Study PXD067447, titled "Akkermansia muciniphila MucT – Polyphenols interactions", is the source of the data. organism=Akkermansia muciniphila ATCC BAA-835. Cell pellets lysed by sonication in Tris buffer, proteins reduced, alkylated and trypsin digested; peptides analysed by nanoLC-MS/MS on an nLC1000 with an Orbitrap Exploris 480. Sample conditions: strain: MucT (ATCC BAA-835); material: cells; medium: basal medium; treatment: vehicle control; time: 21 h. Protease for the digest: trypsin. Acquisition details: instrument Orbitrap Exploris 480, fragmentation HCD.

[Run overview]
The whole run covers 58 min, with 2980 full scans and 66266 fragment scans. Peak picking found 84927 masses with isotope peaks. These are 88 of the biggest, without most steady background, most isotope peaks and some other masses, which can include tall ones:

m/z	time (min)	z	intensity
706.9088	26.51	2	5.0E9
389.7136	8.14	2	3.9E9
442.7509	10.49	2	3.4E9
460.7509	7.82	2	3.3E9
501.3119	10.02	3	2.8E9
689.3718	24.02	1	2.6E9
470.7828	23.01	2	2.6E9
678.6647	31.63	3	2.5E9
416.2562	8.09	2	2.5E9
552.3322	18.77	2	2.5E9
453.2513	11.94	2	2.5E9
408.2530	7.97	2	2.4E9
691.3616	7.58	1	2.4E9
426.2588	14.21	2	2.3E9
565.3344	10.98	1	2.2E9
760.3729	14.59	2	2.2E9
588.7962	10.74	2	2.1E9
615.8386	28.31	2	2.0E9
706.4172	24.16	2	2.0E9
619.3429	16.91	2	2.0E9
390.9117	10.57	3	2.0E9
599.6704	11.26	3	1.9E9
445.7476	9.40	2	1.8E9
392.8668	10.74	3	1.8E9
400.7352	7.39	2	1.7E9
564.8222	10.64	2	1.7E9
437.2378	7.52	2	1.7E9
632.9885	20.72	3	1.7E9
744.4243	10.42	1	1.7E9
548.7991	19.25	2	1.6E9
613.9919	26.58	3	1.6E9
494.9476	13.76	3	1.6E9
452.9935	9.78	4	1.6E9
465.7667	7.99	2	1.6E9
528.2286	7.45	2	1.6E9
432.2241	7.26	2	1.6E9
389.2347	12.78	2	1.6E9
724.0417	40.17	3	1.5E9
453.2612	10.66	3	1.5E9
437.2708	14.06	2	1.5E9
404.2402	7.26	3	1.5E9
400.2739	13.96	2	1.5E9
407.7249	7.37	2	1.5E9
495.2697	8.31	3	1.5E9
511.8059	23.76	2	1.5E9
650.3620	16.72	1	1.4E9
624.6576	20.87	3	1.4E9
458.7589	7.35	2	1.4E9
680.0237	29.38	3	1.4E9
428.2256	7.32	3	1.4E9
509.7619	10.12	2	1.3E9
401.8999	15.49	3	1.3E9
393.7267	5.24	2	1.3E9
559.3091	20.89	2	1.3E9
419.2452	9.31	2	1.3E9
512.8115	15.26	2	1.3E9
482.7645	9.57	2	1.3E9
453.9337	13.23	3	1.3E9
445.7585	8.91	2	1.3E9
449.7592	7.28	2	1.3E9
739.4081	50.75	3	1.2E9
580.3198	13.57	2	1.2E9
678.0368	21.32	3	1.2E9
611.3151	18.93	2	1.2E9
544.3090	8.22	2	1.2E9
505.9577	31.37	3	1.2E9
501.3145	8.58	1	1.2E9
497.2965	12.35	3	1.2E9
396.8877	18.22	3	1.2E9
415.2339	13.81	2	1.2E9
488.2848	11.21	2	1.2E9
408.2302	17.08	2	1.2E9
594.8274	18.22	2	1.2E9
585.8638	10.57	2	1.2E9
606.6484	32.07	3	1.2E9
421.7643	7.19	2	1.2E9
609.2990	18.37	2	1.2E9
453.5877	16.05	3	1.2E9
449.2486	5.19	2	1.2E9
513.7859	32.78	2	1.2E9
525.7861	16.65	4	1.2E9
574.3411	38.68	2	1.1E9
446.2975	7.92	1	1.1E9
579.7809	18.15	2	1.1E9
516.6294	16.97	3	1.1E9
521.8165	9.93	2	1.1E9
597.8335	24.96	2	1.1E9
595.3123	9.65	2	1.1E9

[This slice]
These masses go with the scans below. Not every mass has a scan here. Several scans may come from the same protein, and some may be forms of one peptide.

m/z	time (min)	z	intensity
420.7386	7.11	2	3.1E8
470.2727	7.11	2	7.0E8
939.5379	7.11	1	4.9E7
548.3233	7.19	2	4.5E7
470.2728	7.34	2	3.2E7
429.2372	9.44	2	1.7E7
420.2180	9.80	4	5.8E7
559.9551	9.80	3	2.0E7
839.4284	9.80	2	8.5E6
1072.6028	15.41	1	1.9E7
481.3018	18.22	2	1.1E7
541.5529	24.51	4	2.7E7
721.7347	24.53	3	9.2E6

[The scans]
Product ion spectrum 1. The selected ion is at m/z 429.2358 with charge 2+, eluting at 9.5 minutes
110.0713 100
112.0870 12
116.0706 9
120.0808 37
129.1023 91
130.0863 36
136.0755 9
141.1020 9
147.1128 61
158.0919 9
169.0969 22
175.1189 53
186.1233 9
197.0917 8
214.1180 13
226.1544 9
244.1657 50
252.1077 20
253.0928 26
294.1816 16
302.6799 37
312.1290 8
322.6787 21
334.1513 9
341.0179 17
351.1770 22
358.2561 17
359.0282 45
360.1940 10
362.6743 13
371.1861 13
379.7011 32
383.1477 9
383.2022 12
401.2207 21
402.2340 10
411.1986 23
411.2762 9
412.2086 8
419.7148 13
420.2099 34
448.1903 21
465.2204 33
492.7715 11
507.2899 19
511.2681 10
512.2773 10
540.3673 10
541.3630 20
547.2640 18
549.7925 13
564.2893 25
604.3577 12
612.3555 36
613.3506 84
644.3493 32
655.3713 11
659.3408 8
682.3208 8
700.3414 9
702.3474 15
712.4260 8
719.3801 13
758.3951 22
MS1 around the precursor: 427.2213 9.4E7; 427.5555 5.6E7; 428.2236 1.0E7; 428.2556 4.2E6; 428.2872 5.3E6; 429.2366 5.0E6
Annotation: 147.11 = y1 +K; 294.18 = y2 +F; 507.29 = y4 +NV; 644.35 = y5 +H; 322.68 = y5^2; 758.40 = y6 +N; 379.70 = y6^2; 214.12 = b2 +VN; 351.18 = b3 +H; 465.22 = b4 +N; 564.29 = b5 +V; 129.10 = y1-18; 130.09 = y1-17; 371.19 = y6-17^2; 197.09 = b2-17; 334.15 = b3-17; 448.19 = b4-17; 547.26 = b5-17; 186.12 = a2; 110.07 = immonium H; 120.08 = immonium F
Peptide call: VNHNVFK
Posterior probability: 0.99

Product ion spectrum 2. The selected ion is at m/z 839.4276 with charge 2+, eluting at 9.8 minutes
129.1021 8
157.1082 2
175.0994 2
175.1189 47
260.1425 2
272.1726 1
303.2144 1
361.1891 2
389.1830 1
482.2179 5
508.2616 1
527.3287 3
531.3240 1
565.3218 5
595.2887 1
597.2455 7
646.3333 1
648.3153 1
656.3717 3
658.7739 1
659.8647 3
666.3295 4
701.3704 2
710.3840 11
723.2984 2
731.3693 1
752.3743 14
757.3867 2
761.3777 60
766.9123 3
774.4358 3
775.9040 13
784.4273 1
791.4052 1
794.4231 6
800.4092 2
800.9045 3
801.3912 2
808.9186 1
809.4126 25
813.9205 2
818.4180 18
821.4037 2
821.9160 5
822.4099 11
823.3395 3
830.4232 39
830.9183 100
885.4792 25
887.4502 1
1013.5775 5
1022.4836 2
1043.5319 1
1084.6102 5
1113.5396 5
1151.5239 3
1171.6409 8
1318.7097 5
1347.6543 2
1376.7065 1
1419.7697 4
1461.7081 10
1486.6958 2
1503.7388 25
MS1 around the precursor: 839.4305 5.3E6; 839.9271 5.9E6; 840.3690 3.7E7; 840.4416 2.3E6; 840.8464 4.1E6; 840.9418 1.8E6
Annotation: 175.12 = y1 +R; 565.32 = y4 +AYR; 791.41 = y6 +PE; 1022.48 = y8 +QC; 1151.52 = y9 +E; 761.38 = y12^2 +LKE; 527.33 = b4; 656.37 = b5 +E; 784.43 = b6 +Q; 887.45 = b7 +C; 1113.54 = b9 +PE; 1347.65 = b11 +AY; 1503.74 = b12 +R; 752.37 = b12^2; 157.11 = y1-18; 1486.70 = b12-17; 830.42 = parent-18^2; 830.92 = parent-17^2
Peptide call: RLKEEQCPEAYRR
Posterior probability: 0.99
Likely interfering peptide: MKTFSAKPQEVERK [z=2] - 260.14 = b2; 303.21 = y2; 361.19 = b3; 508.26 = b4; 531.32 = y4; 595.29 = b5; 666.33 = b6; 794.42 = b7; 885.48 = y7; 1013.58 = y8; 1084.61 = y9; 1171.64 = y10; 1318.71 = y11

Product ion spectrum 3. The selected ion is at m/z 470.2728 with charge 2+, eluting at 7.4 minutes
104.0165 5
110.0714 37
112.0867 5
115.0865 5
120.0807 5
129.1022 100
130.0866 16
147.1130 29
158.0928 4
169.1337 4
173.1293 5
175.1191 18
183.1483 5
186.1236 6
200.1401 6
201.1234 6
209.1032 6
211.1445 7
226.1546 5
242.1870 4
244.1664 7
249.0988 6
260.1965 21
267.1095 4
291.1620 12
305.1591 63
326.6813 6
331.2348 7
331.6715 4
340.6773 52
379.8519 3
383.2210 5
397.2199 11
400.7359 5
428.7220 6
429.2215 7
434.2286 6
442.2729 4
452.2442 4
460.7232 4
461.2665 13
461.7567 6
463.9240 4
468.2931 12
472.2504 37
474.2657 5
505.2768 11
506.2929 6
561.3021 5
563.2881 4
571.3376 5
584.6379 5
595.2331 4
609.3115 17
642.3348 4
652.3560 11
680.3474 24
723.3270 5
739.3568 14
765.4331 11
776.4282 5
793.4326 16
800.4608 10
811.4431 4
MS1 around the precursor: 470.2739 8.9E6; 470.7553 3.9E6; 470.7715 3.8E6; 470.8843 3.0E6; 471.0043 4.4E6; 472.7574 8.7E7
Annotation: 147.11 = y1 +K; 260.20 = y2 +L; 331.23 = y3 +A; 468.29 = y4 +H; 472.25 = b4; 609.31 = b5 +H; 305.16 = b5^2; 680.35 = b6 +A; 340.68 = b6^2; 793.43 = b7 +L; 397.22 = b7^2; 129.10 = y1-18; 130.09 = y1-17; 242.19 = y2-18; 765.43 = y7-18; 383.22 = y7-18^2; 331.67 = b6-18^2; 652.36 = a6; 461.27 = parent-18^2; 461.76 = parent-17^2; 173.13 = int VT-28; 201.12 = int VT; 209.10 = int HA; 110.07 = immonium H; 112.09 = immonium R-17
Peptide call: RVTDHALK
Posterior probability: 0.95

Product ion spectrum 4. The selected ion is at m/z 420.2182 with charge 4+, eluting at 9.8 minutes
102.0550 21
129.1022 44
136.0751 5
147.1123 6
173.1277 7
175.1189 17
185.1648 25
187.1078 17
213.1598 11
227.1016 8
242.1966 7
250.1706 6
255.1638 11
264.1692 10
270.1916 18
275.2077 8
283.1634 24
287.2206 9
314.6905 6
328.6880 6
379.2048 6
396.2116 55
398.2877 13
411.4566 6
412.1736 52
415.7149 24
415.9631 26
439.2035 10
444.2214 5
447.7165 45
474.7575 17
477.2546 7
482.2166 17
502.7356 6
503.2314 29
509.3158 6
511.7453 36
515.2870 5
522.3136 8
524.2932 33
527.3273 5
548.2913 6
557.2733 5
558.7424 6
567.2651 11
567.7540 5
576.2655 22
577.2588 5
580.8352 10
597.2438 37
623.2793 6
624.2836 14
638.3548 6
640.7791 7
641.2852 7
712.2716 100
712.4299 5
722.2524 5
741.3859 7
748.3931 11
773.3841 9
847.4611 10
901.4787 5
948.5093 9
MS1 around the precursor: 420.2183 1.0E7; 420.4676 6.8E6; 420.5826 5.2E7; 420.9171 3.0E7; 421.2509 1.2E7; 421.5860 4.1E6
Annotation: 175.12 = y1 +R; 283.16 = y4^2 +AYR; 396.21 = y6^2 +PE; 447.72 = y7^2 +C; 511.75 = y8^2 +Q; 576.27 = y9^2 +E; 640.78 = y10^2 +E; 270.19 = b2 +RL; 398.29 = b3 +K; 527.33 = b4 +E; 264.17 = b4^2; 328.69 = b5^2 +E; 444.22 = b7^2 +QC; 557.27 = b9^2 +PE; 477.25 = y3-17; 548.29 = y4-17; 439.20 = y7-17^2; 502.74 = y8-18^2; 503.23 = y8-17^2; 567.27 = y9-18^2; 567.75 = y9-17^2; 509.32 = b4-18; 255.16 = b4-18^2; 638.35 = b5-18; 242.20 = a2; 415.71 = parent-18^4; 415.96 = parent-17^4; 227.10 = int PE; 102.06 = immonium E; 136.08 = immonium Y; 641.29 = y10^2 13C
Peptide call: RLKEEQCPEAYRR
Posterior probability: 0.99

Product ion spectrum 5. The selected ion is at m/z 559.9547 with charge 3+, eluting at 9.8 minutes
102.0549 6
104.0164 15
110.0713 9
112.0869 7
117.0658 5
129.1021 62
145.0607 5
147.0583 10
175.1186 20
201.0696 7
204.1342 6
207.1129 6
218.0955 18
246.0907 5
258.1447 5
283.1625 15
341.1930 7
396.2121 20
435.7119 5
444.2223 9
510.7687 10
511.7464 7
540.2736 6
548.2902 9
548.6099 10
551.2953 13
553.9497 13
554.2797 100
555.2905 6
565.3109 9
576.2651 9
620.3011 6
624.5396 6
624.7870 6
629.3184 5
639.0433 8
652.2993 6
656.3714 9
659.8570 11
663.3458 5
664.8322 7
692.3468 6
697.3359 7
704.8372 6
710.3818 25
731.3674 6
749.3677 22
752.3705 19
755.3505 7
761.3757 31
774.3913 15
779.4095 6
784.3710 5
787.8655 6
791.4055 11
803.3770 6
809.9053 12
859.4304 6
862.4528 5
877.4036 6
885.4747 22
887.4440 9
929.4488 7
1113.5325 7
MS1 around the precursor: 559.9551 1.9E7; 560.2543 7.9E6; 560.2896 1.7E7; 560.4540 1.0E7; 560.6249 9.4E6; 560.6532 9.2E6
The same neutral mass as scan 4, in a different charge state and at about the same time. Shared peaks include scan 4's b7^2, y1, y4^2, y6^2, y8^2 and y9^2.
Annotation: 175.12 = y1 +R; 283.16 = y4^2 +AYR; 791.41 = y6 +PE; 396.21 = y6^2; 511.75 = y8^2 +QC; 576.27 = y9^2 +E; 704.84 = y11^2 +KE; 761.38 = y12^2 +L; 656.37 = b5; 887.44 = b7 +QC; 444.22 = b7^2; 1113.53 = b9 +PE; 752.37 = b12^2 +AYR; 548.29 = y4-17; 774.39 = y6-17; 877.40 = y7-17; 435.71 = b7-17^2; 553.95 = parent-18^3; 554.28 = parent-17^3; 201.07 = int CP; 258.14 = int KE; 102.05 = immonium E; 112.09 = immonium R-17
Peptide call: RLKEEQCPEAYRR
Posterior probability: 0.99

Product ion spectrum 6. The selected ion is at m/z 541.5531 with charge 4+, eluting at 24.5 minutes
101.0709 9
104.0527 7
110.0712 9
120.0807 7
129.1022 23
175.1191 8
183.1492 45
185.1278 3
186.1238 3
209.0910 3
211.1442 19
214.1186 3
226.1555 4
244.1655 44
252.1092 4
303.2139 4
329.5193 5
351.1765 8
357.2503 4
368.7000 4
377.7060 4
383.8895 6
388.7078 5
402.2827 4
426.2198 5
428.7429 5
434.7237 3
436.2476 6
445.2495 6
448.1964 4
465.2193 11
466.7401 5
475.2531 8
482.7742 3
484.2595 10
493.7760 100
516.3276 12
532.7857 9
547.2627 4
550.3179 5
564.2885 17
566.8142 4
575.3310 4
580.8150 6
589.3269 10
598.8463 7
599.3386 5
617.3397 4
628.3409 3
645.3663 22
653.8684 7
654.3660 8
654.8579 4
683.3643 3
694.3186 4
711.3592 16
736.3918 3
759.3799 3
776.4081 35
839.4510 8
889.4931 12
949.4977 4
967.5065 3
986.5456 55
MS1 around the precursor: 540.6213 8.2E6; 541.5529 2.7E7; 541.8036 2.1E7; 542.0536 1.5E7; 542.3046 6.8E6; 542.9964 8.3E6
Relative to scan 1, this peptide measures about 1305.73 Da heavier. The peaks in common include scan 1's b2, b3, b4 and b5.
Annotation: 175.12 = y1 +R; 303.21 = y2 +K; 402.28 = y3 +V; 516.33 = y4 +N; 645.37 = y5 +E; 776.41 = y6 +M; 388.71 = y6^2; 889.49 = y7 +L; 445.25 = y7^2; 986.55 = y8 +P; 493.78 = y8^2; 329.52 = y8^3; 550.32 = y9^2 +I; 598.85 = y10^2 +P; 214.12 = b2 +VN; 351.18 = b3 +H; 465.22 = b4 +N; 564.29 = b5 +V; 711.36 = b6 +F; 839.45 = b7 +K; 967.51 = b8 +Q; 484.26 = b8^2; 532.79 = b9^2 +P; 589.33 = b10^2 +I; 628.34 = y5-17; 759.38 = y6-17; 436.25 = y7-18^2; 653.87 = y11-18^2; 654.37 = y11-17^2; 448.20 = b4-17; 547.26 = b5-17; 949.50 = b8-18; 475.25 = b8-18^2; 580.82 = b10-17^2; 186.12 = a2; 683.36 = a6; 183.15 = int PI-28; 211.14 = int PI; 252.11 = int NH; 101.07 = immonium Q; 104.05 = immonium M; 110.07 = immonium H; 120.08 = immonium F
Peptide call: VNHNVFKQPIPLMENVKR
Posterior probability: 0.99

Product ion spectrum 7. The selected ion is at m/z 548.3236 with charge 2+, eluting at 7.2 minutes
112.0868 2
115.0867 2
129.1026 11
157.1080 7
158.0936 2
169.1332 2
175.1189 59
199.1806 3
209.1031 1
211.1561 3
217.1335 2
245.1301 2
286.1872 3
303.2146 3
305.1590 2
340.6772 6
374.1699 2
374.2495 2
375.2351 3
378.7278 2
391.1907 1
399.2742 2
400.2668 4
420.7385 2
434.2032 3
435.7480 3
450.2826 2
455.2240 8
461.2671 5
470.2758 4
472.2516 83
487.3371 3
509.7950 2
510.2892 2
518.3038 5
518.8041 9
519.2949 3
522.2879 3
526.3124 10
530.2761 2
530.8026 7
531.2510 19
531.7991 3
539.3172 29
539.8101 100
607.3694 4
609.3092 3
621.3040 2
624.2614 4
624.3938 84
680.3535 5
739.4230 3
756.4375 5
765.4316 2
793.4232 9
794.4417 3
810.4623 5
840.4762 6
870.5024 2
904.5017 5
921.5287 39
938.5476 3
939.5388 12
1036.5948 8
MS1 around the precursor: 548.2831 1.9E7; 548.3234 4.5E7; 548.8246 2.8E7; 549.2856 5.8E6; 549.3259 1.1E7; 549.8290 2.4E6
Compared with scan 3, the neutral mass is about 156.10 Da heavier. Shared peaks include that scan's b4, b5, b5^2, b6 and b6^2. Shifted by that mass: scan 3's y1 to 303.21 (y2 here), y3 to 487.34 (y4 here), y4 to 624.39 (y5 here).
Annotation: 175.12 = y1 +R; 303.21 = y2 +K; 487.34 = y4 +AL; 624.39 = y5 +H; 739.42 = y6 +D; 840.48 = y7 +T; 420.74 = y7^2; 939.54 = y8 +V; 470.28 = y8^2; 472.25 = b4; 609.31 = b5 +H; 305.16 = b5^2; 680.35 = b6 +A; 340.68 = b6^2; 921.53 = b8 +LK; 461.27 = b8^2; 157.11 = y1-18; 158.09 = y1-17; 286.19 = y2-17; 399.27 = y3-17; 607.37 = y5-17; 455.22 = b4-17; 904.50 = b8-17; 539.32 = parent-18^2; 539.81 = parent-17^2; 209.10 = int HA; 450.28 = int HALK; 112.09 = immonium R-17
Peptide call: RVTDHALKR
Posterior probability: 0.99

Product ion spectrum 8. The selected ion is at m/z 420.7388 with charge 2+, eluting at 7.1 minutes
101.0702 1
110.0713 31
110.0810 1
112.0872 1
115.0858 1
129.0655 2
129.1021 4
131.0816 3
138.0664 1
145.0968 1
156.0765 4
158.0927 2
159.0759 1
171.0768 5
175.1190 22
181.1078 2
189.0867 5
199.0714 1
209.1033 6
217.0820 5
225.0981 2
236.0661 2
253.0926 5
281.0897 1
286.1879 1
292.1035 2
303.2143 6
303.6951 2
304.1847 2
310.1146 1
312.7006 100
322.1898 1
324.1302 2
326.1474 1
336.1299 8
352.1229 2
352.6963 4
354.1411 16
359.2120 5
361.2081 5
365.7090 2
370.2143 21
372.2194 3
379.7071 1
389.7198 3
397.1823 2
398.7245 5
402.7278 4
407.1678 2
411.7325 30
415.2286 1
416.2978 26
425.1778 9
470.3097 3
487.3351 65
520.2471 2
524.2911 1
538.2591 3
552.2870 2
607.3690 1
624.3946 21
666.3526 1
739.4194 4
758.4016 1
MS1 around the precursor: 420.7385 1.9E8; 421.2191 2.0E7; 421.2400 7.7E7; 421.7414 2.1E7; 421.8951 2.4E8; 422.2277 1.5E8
Against scan 7, this peptide measures about 255.17 Da lighter. Recurring here: scan 7's y1, y2, y4, y5 and y6. Moved by the same mass: that scan's b4 to 217.08 (b2 here), b5 to 354.14 (b3 here), b6 to 425.18 (b4 here), b8 to 666.35 (b6 here).
Annotation: 175.12 = y1 +R; 303.21 = y2 +K; 416.30 = y3 +L; 487.34 = y4 +A; 624.39 = y5 +H; 312.70 = y5^2; 739.42 = y6 +D; 370.21 = y6^2; 217.08 = b2 +TD; 354.14 = b3 +H; 425.18 = b4 +A; 538.26 = b5 +L; 666.35 = b6 +K; 158.09 = y1-17; 286.19 = y2-17; 470.31 = y4-17; 607.37 = y5-17; 304.18 = y5-17^2; 361.21 = y6-18^2; 199.07 = b2-18; 336.13 = b3-18; 407.17 = b4-18; 520.25 = b5-18; 189.09 = a2; 326.15 = a3; 397.18 = a4; 411.73 = parent-18^2; 181.11 = int HA-28; 209.10 = int HA; 225.10 = int DH-28; 253.09 = int DH; 322.19 = int HAL; 324.13 = int DHA; 110.07 = immonium H; 112.09 = immonium R-17
Peptide call: TDHALKR
Posterior probability: 0.99

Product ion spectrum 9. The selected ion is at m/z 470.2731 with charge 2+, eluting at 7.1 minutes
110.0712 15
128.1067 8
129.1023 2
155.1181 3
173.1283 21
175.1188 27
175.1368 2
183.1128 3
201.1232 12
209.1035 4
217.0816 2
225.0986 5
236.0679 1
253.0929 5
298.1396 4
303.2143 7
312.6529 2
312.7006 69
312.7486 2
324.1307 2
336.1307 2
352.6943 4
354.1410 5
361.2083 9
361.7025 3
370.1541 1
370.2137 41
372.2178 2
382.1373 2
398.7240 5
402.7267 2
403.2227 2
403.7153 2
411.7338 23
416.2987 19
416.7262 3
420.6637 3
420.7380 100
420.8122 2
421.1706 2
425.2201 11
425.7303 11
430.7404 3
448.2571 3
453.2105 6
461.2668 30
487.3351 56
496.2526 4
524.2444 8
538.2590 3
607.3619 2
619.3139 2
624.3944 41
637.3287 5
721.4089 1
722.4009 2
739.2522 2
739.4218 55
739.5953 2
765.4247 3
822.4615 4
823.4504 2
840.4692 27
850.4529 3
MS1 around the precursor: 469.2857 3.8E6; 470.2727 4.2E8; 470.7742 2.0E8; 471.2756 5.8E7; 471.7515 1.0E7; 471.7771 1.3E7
Against scan 8, this peptide measures about 99.07 Da heavier. The two peak together, so the shorter may have broken off the longer in the ion source. The peaks in common include scan 8's y1, y2, y3, y4, y5, y5^2, y6 and y6^2. Shifted by that mass: scan 8's b3 to 453.21 (b4 here), b4 to 524.24 (b5 here), b5 to 637.33 (b6 here), b6 to 765.42 (b7 here).
Annotation: 175.12 = y1 +R; 303.21 = y2 +K; 416.30 = y3 +L; 487.34 = y4 +A; 624.39 = y5 +H; 312.70 = y5^2; 739.42 = y6 +D; 370.21 = y6^2; 840.47 = y7 +T; 420.74 = y7^2; 201.12 = b2 +VT; 453.21 = b4 +DH; 524.24 = b5 +A; 637.33 = b6 +L; 765.42 = b7 +K; 607.36 = y5-17; 721.41 = y6-18; 722.40 = y6-17; 361.21 = y6-18^2; 361.70 = y6-17^2; 822.46 = y7-18; 411.73 = y7-18^2; 183.11 = b2-18; 298.14 = b3-18; 619.31 = b6-18; 173.13 = a2; 496.25 = a5; 461.27 = parent-18^2; 209.10 = int HA; 217.08 = int TD; 225.10 = int DH-28; 253.09 = int DH; 324.13 = int DHA; 336.13 = int TDH-18; 354.14 = int TDH; 110.07 = immonium H
Peptide call: VTDHALKR
Posterior probability: 0.99

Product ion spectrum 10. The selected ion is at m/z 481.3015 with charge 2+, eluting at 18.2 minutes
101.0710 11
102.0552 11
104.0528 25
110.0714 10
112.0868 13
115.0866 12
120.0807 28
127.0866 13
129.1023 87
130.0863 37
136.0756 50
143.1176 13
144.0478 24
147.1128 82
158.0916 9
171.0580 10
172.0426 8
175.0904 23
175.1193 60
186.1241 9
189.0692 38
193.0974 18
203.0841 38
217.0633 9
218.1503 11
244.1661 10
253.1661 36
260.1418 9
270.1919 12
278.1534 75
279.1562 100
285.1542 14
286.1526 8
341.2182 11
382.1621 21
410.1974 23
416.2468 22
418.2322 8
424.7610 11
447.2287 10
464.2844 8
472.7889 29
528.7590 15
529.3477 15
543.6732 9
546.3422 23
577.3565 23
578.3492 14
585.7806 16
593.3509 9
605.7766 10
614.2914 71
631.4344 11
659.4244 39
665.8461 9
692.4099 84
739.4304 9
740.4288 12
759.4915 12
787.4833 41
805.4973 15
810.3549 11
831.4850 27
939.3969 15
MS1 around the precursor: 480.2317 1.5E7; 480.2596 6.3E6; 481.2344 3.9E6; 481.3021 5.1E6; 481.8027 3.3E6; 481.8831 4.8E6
Annotation: 175.12 = y1 +R; 529.35 = y4 +ILQ; 692.41 = y5 +Y; 424.76 = y6^2 +R; 270.19 = b2 +IR; 546.34 = b4 +YI; 659.42 = b5 +L; 787.48 = b6 +Q; 158.09 = y1-17; 286.15 = y2-17; 831.49 = y6-17; 416.25 = y6-17^2; 253.17 = b2-17; 631.43 = a5; 759.49 = a6; 472.79 = parent-17^2; 101.07 = immonium Q; 112.09 = immonium R-17; 136.08 = immonium Y
Peptide call: IRYILQR
Posterior probability: 0.50
Other possibilities: LRYILQR [0.50]

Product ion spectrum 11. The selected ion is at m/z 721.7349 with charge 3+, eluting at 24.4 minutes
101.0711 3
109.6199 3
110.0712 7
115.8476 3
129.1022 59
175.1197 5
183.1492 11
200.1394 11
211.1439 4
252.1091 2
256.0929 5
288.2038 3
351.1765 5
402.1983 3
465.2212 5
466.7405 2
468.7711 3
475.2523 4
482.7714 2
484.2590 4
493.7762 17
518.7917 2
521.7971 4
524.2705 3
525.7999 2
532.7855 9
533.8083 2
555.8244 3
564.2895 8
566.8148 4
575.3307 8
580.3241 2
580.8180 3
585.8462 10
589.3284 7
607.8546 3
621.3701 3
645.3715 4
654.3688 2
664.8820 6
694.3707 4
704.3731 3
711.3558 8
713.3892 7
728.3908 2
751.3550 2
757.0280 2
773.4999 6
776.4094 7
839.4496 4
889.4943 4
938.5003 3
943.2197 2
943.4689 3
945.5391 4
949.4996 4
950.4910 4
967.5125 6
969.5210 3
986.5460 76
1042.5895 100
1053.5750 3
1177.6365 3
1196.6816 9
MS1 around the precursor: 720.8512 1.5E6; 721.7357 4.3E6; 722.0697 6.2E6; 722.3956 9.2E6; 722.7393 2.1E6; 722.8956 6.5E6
The same neutral mass as scan 6, in a different charge state and at about the same time. Recurring here: scan 6's b9^2, b10^2, y1, y5, y6, y7, y8 and y8^2.
Annotation: 175.12 = y1 +R; 645.37 = y5; 776.41 = y6 +M; 889.49 = y7 +L; 986.55 = y8 +P; 493.78 = y8^2; 1196.68 = y10 +PI; 351.18 = b3 +VNH; 465.22 = b4 +N; 564.29 = b5 +V; 711.36 = b6 +F; 839.45 = b7 +K; 967.51 = b8 +Q; 484.26 = b8^2; 532.79 = b9^2 +P; 589.33 = b10^2 +I; 969.52 = y8-17; 949.50 = b8-18; 950.49 = b8-17; 475.25 = b8-18^2; 524.27 = b9-17^2; 580.32 = b10-18^2; 580.82 = b10-17^2; 183.15 = int PI-28; 211.14 = int PI; 252.11 = int NH; 101.07 = immonium Q; 110.07 = immonium H
Peptide call: VNHNVFKQPIPLMENVKR
Posterior probability: 0.99

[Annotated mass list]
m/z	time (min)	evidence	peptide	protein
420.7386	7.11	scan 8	TDHALKR	Aminoglycoside phosphotransferase domain-containing protein (B2UL88)
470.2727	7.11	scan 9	VTDHALKR	Aminoglycoside phosphotransferase domain-containing protein (B2UL88)
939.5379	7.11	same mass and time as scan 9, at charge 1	VTDHALKR	Aminoglycoside phosphotransferase domain-containing protein (B2UL88)
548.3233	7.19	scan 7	RVTDHALKR	Aminoglycoside phosphotransferase domain-containing protein (B2UL88)
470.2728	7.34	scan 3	RVTDHALK	Aminoglycoside phosphotransferase domain-containing protein (B2UL88)
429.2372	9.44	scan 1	VNHNVFK	Aminoglycoside phosphotransferase domain-containing protein (B2UL88)
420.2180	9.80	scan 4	RLKEEQCPEAYRR	Aminoglycoside phosphotransferase domain-containing protein (B2UL88)
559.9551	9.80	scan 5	RLKEEQCPEAYRR	Aminoglycoside phosphotransferase domain-containing protein (B2UL88)
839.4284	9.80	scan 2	RLKEEQCPEAYRR	Aminoglycoside phosphotransferase domain-containing protein (B2UL88)
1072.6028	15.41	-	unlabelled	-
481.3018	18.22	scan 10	IRYILQR (I or L uncertain)	Aminoglycoside phosphotransferase domain-containing protein (B2UL88)
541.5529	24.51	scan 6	VNHNVFKQPIPLMENVKR	Aminoglycoside phosphotransferase domain-containing protein (B2UL88)
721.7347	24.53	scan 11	VNHNVFKQPIPLMENVKR	Aminoglycoside phosphotransferase domain-containing protein (B2UL88)

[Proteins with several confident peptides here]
- Scans 1, 2, 3, 4, 5, 6, 7, 8, 9, 10 and 11: 8 peptides of Aminoglycoside phosphotransferase domain-containing protein (Amuc_0030, B2UL88). These scans cover residues 43-87 of its 364 residues.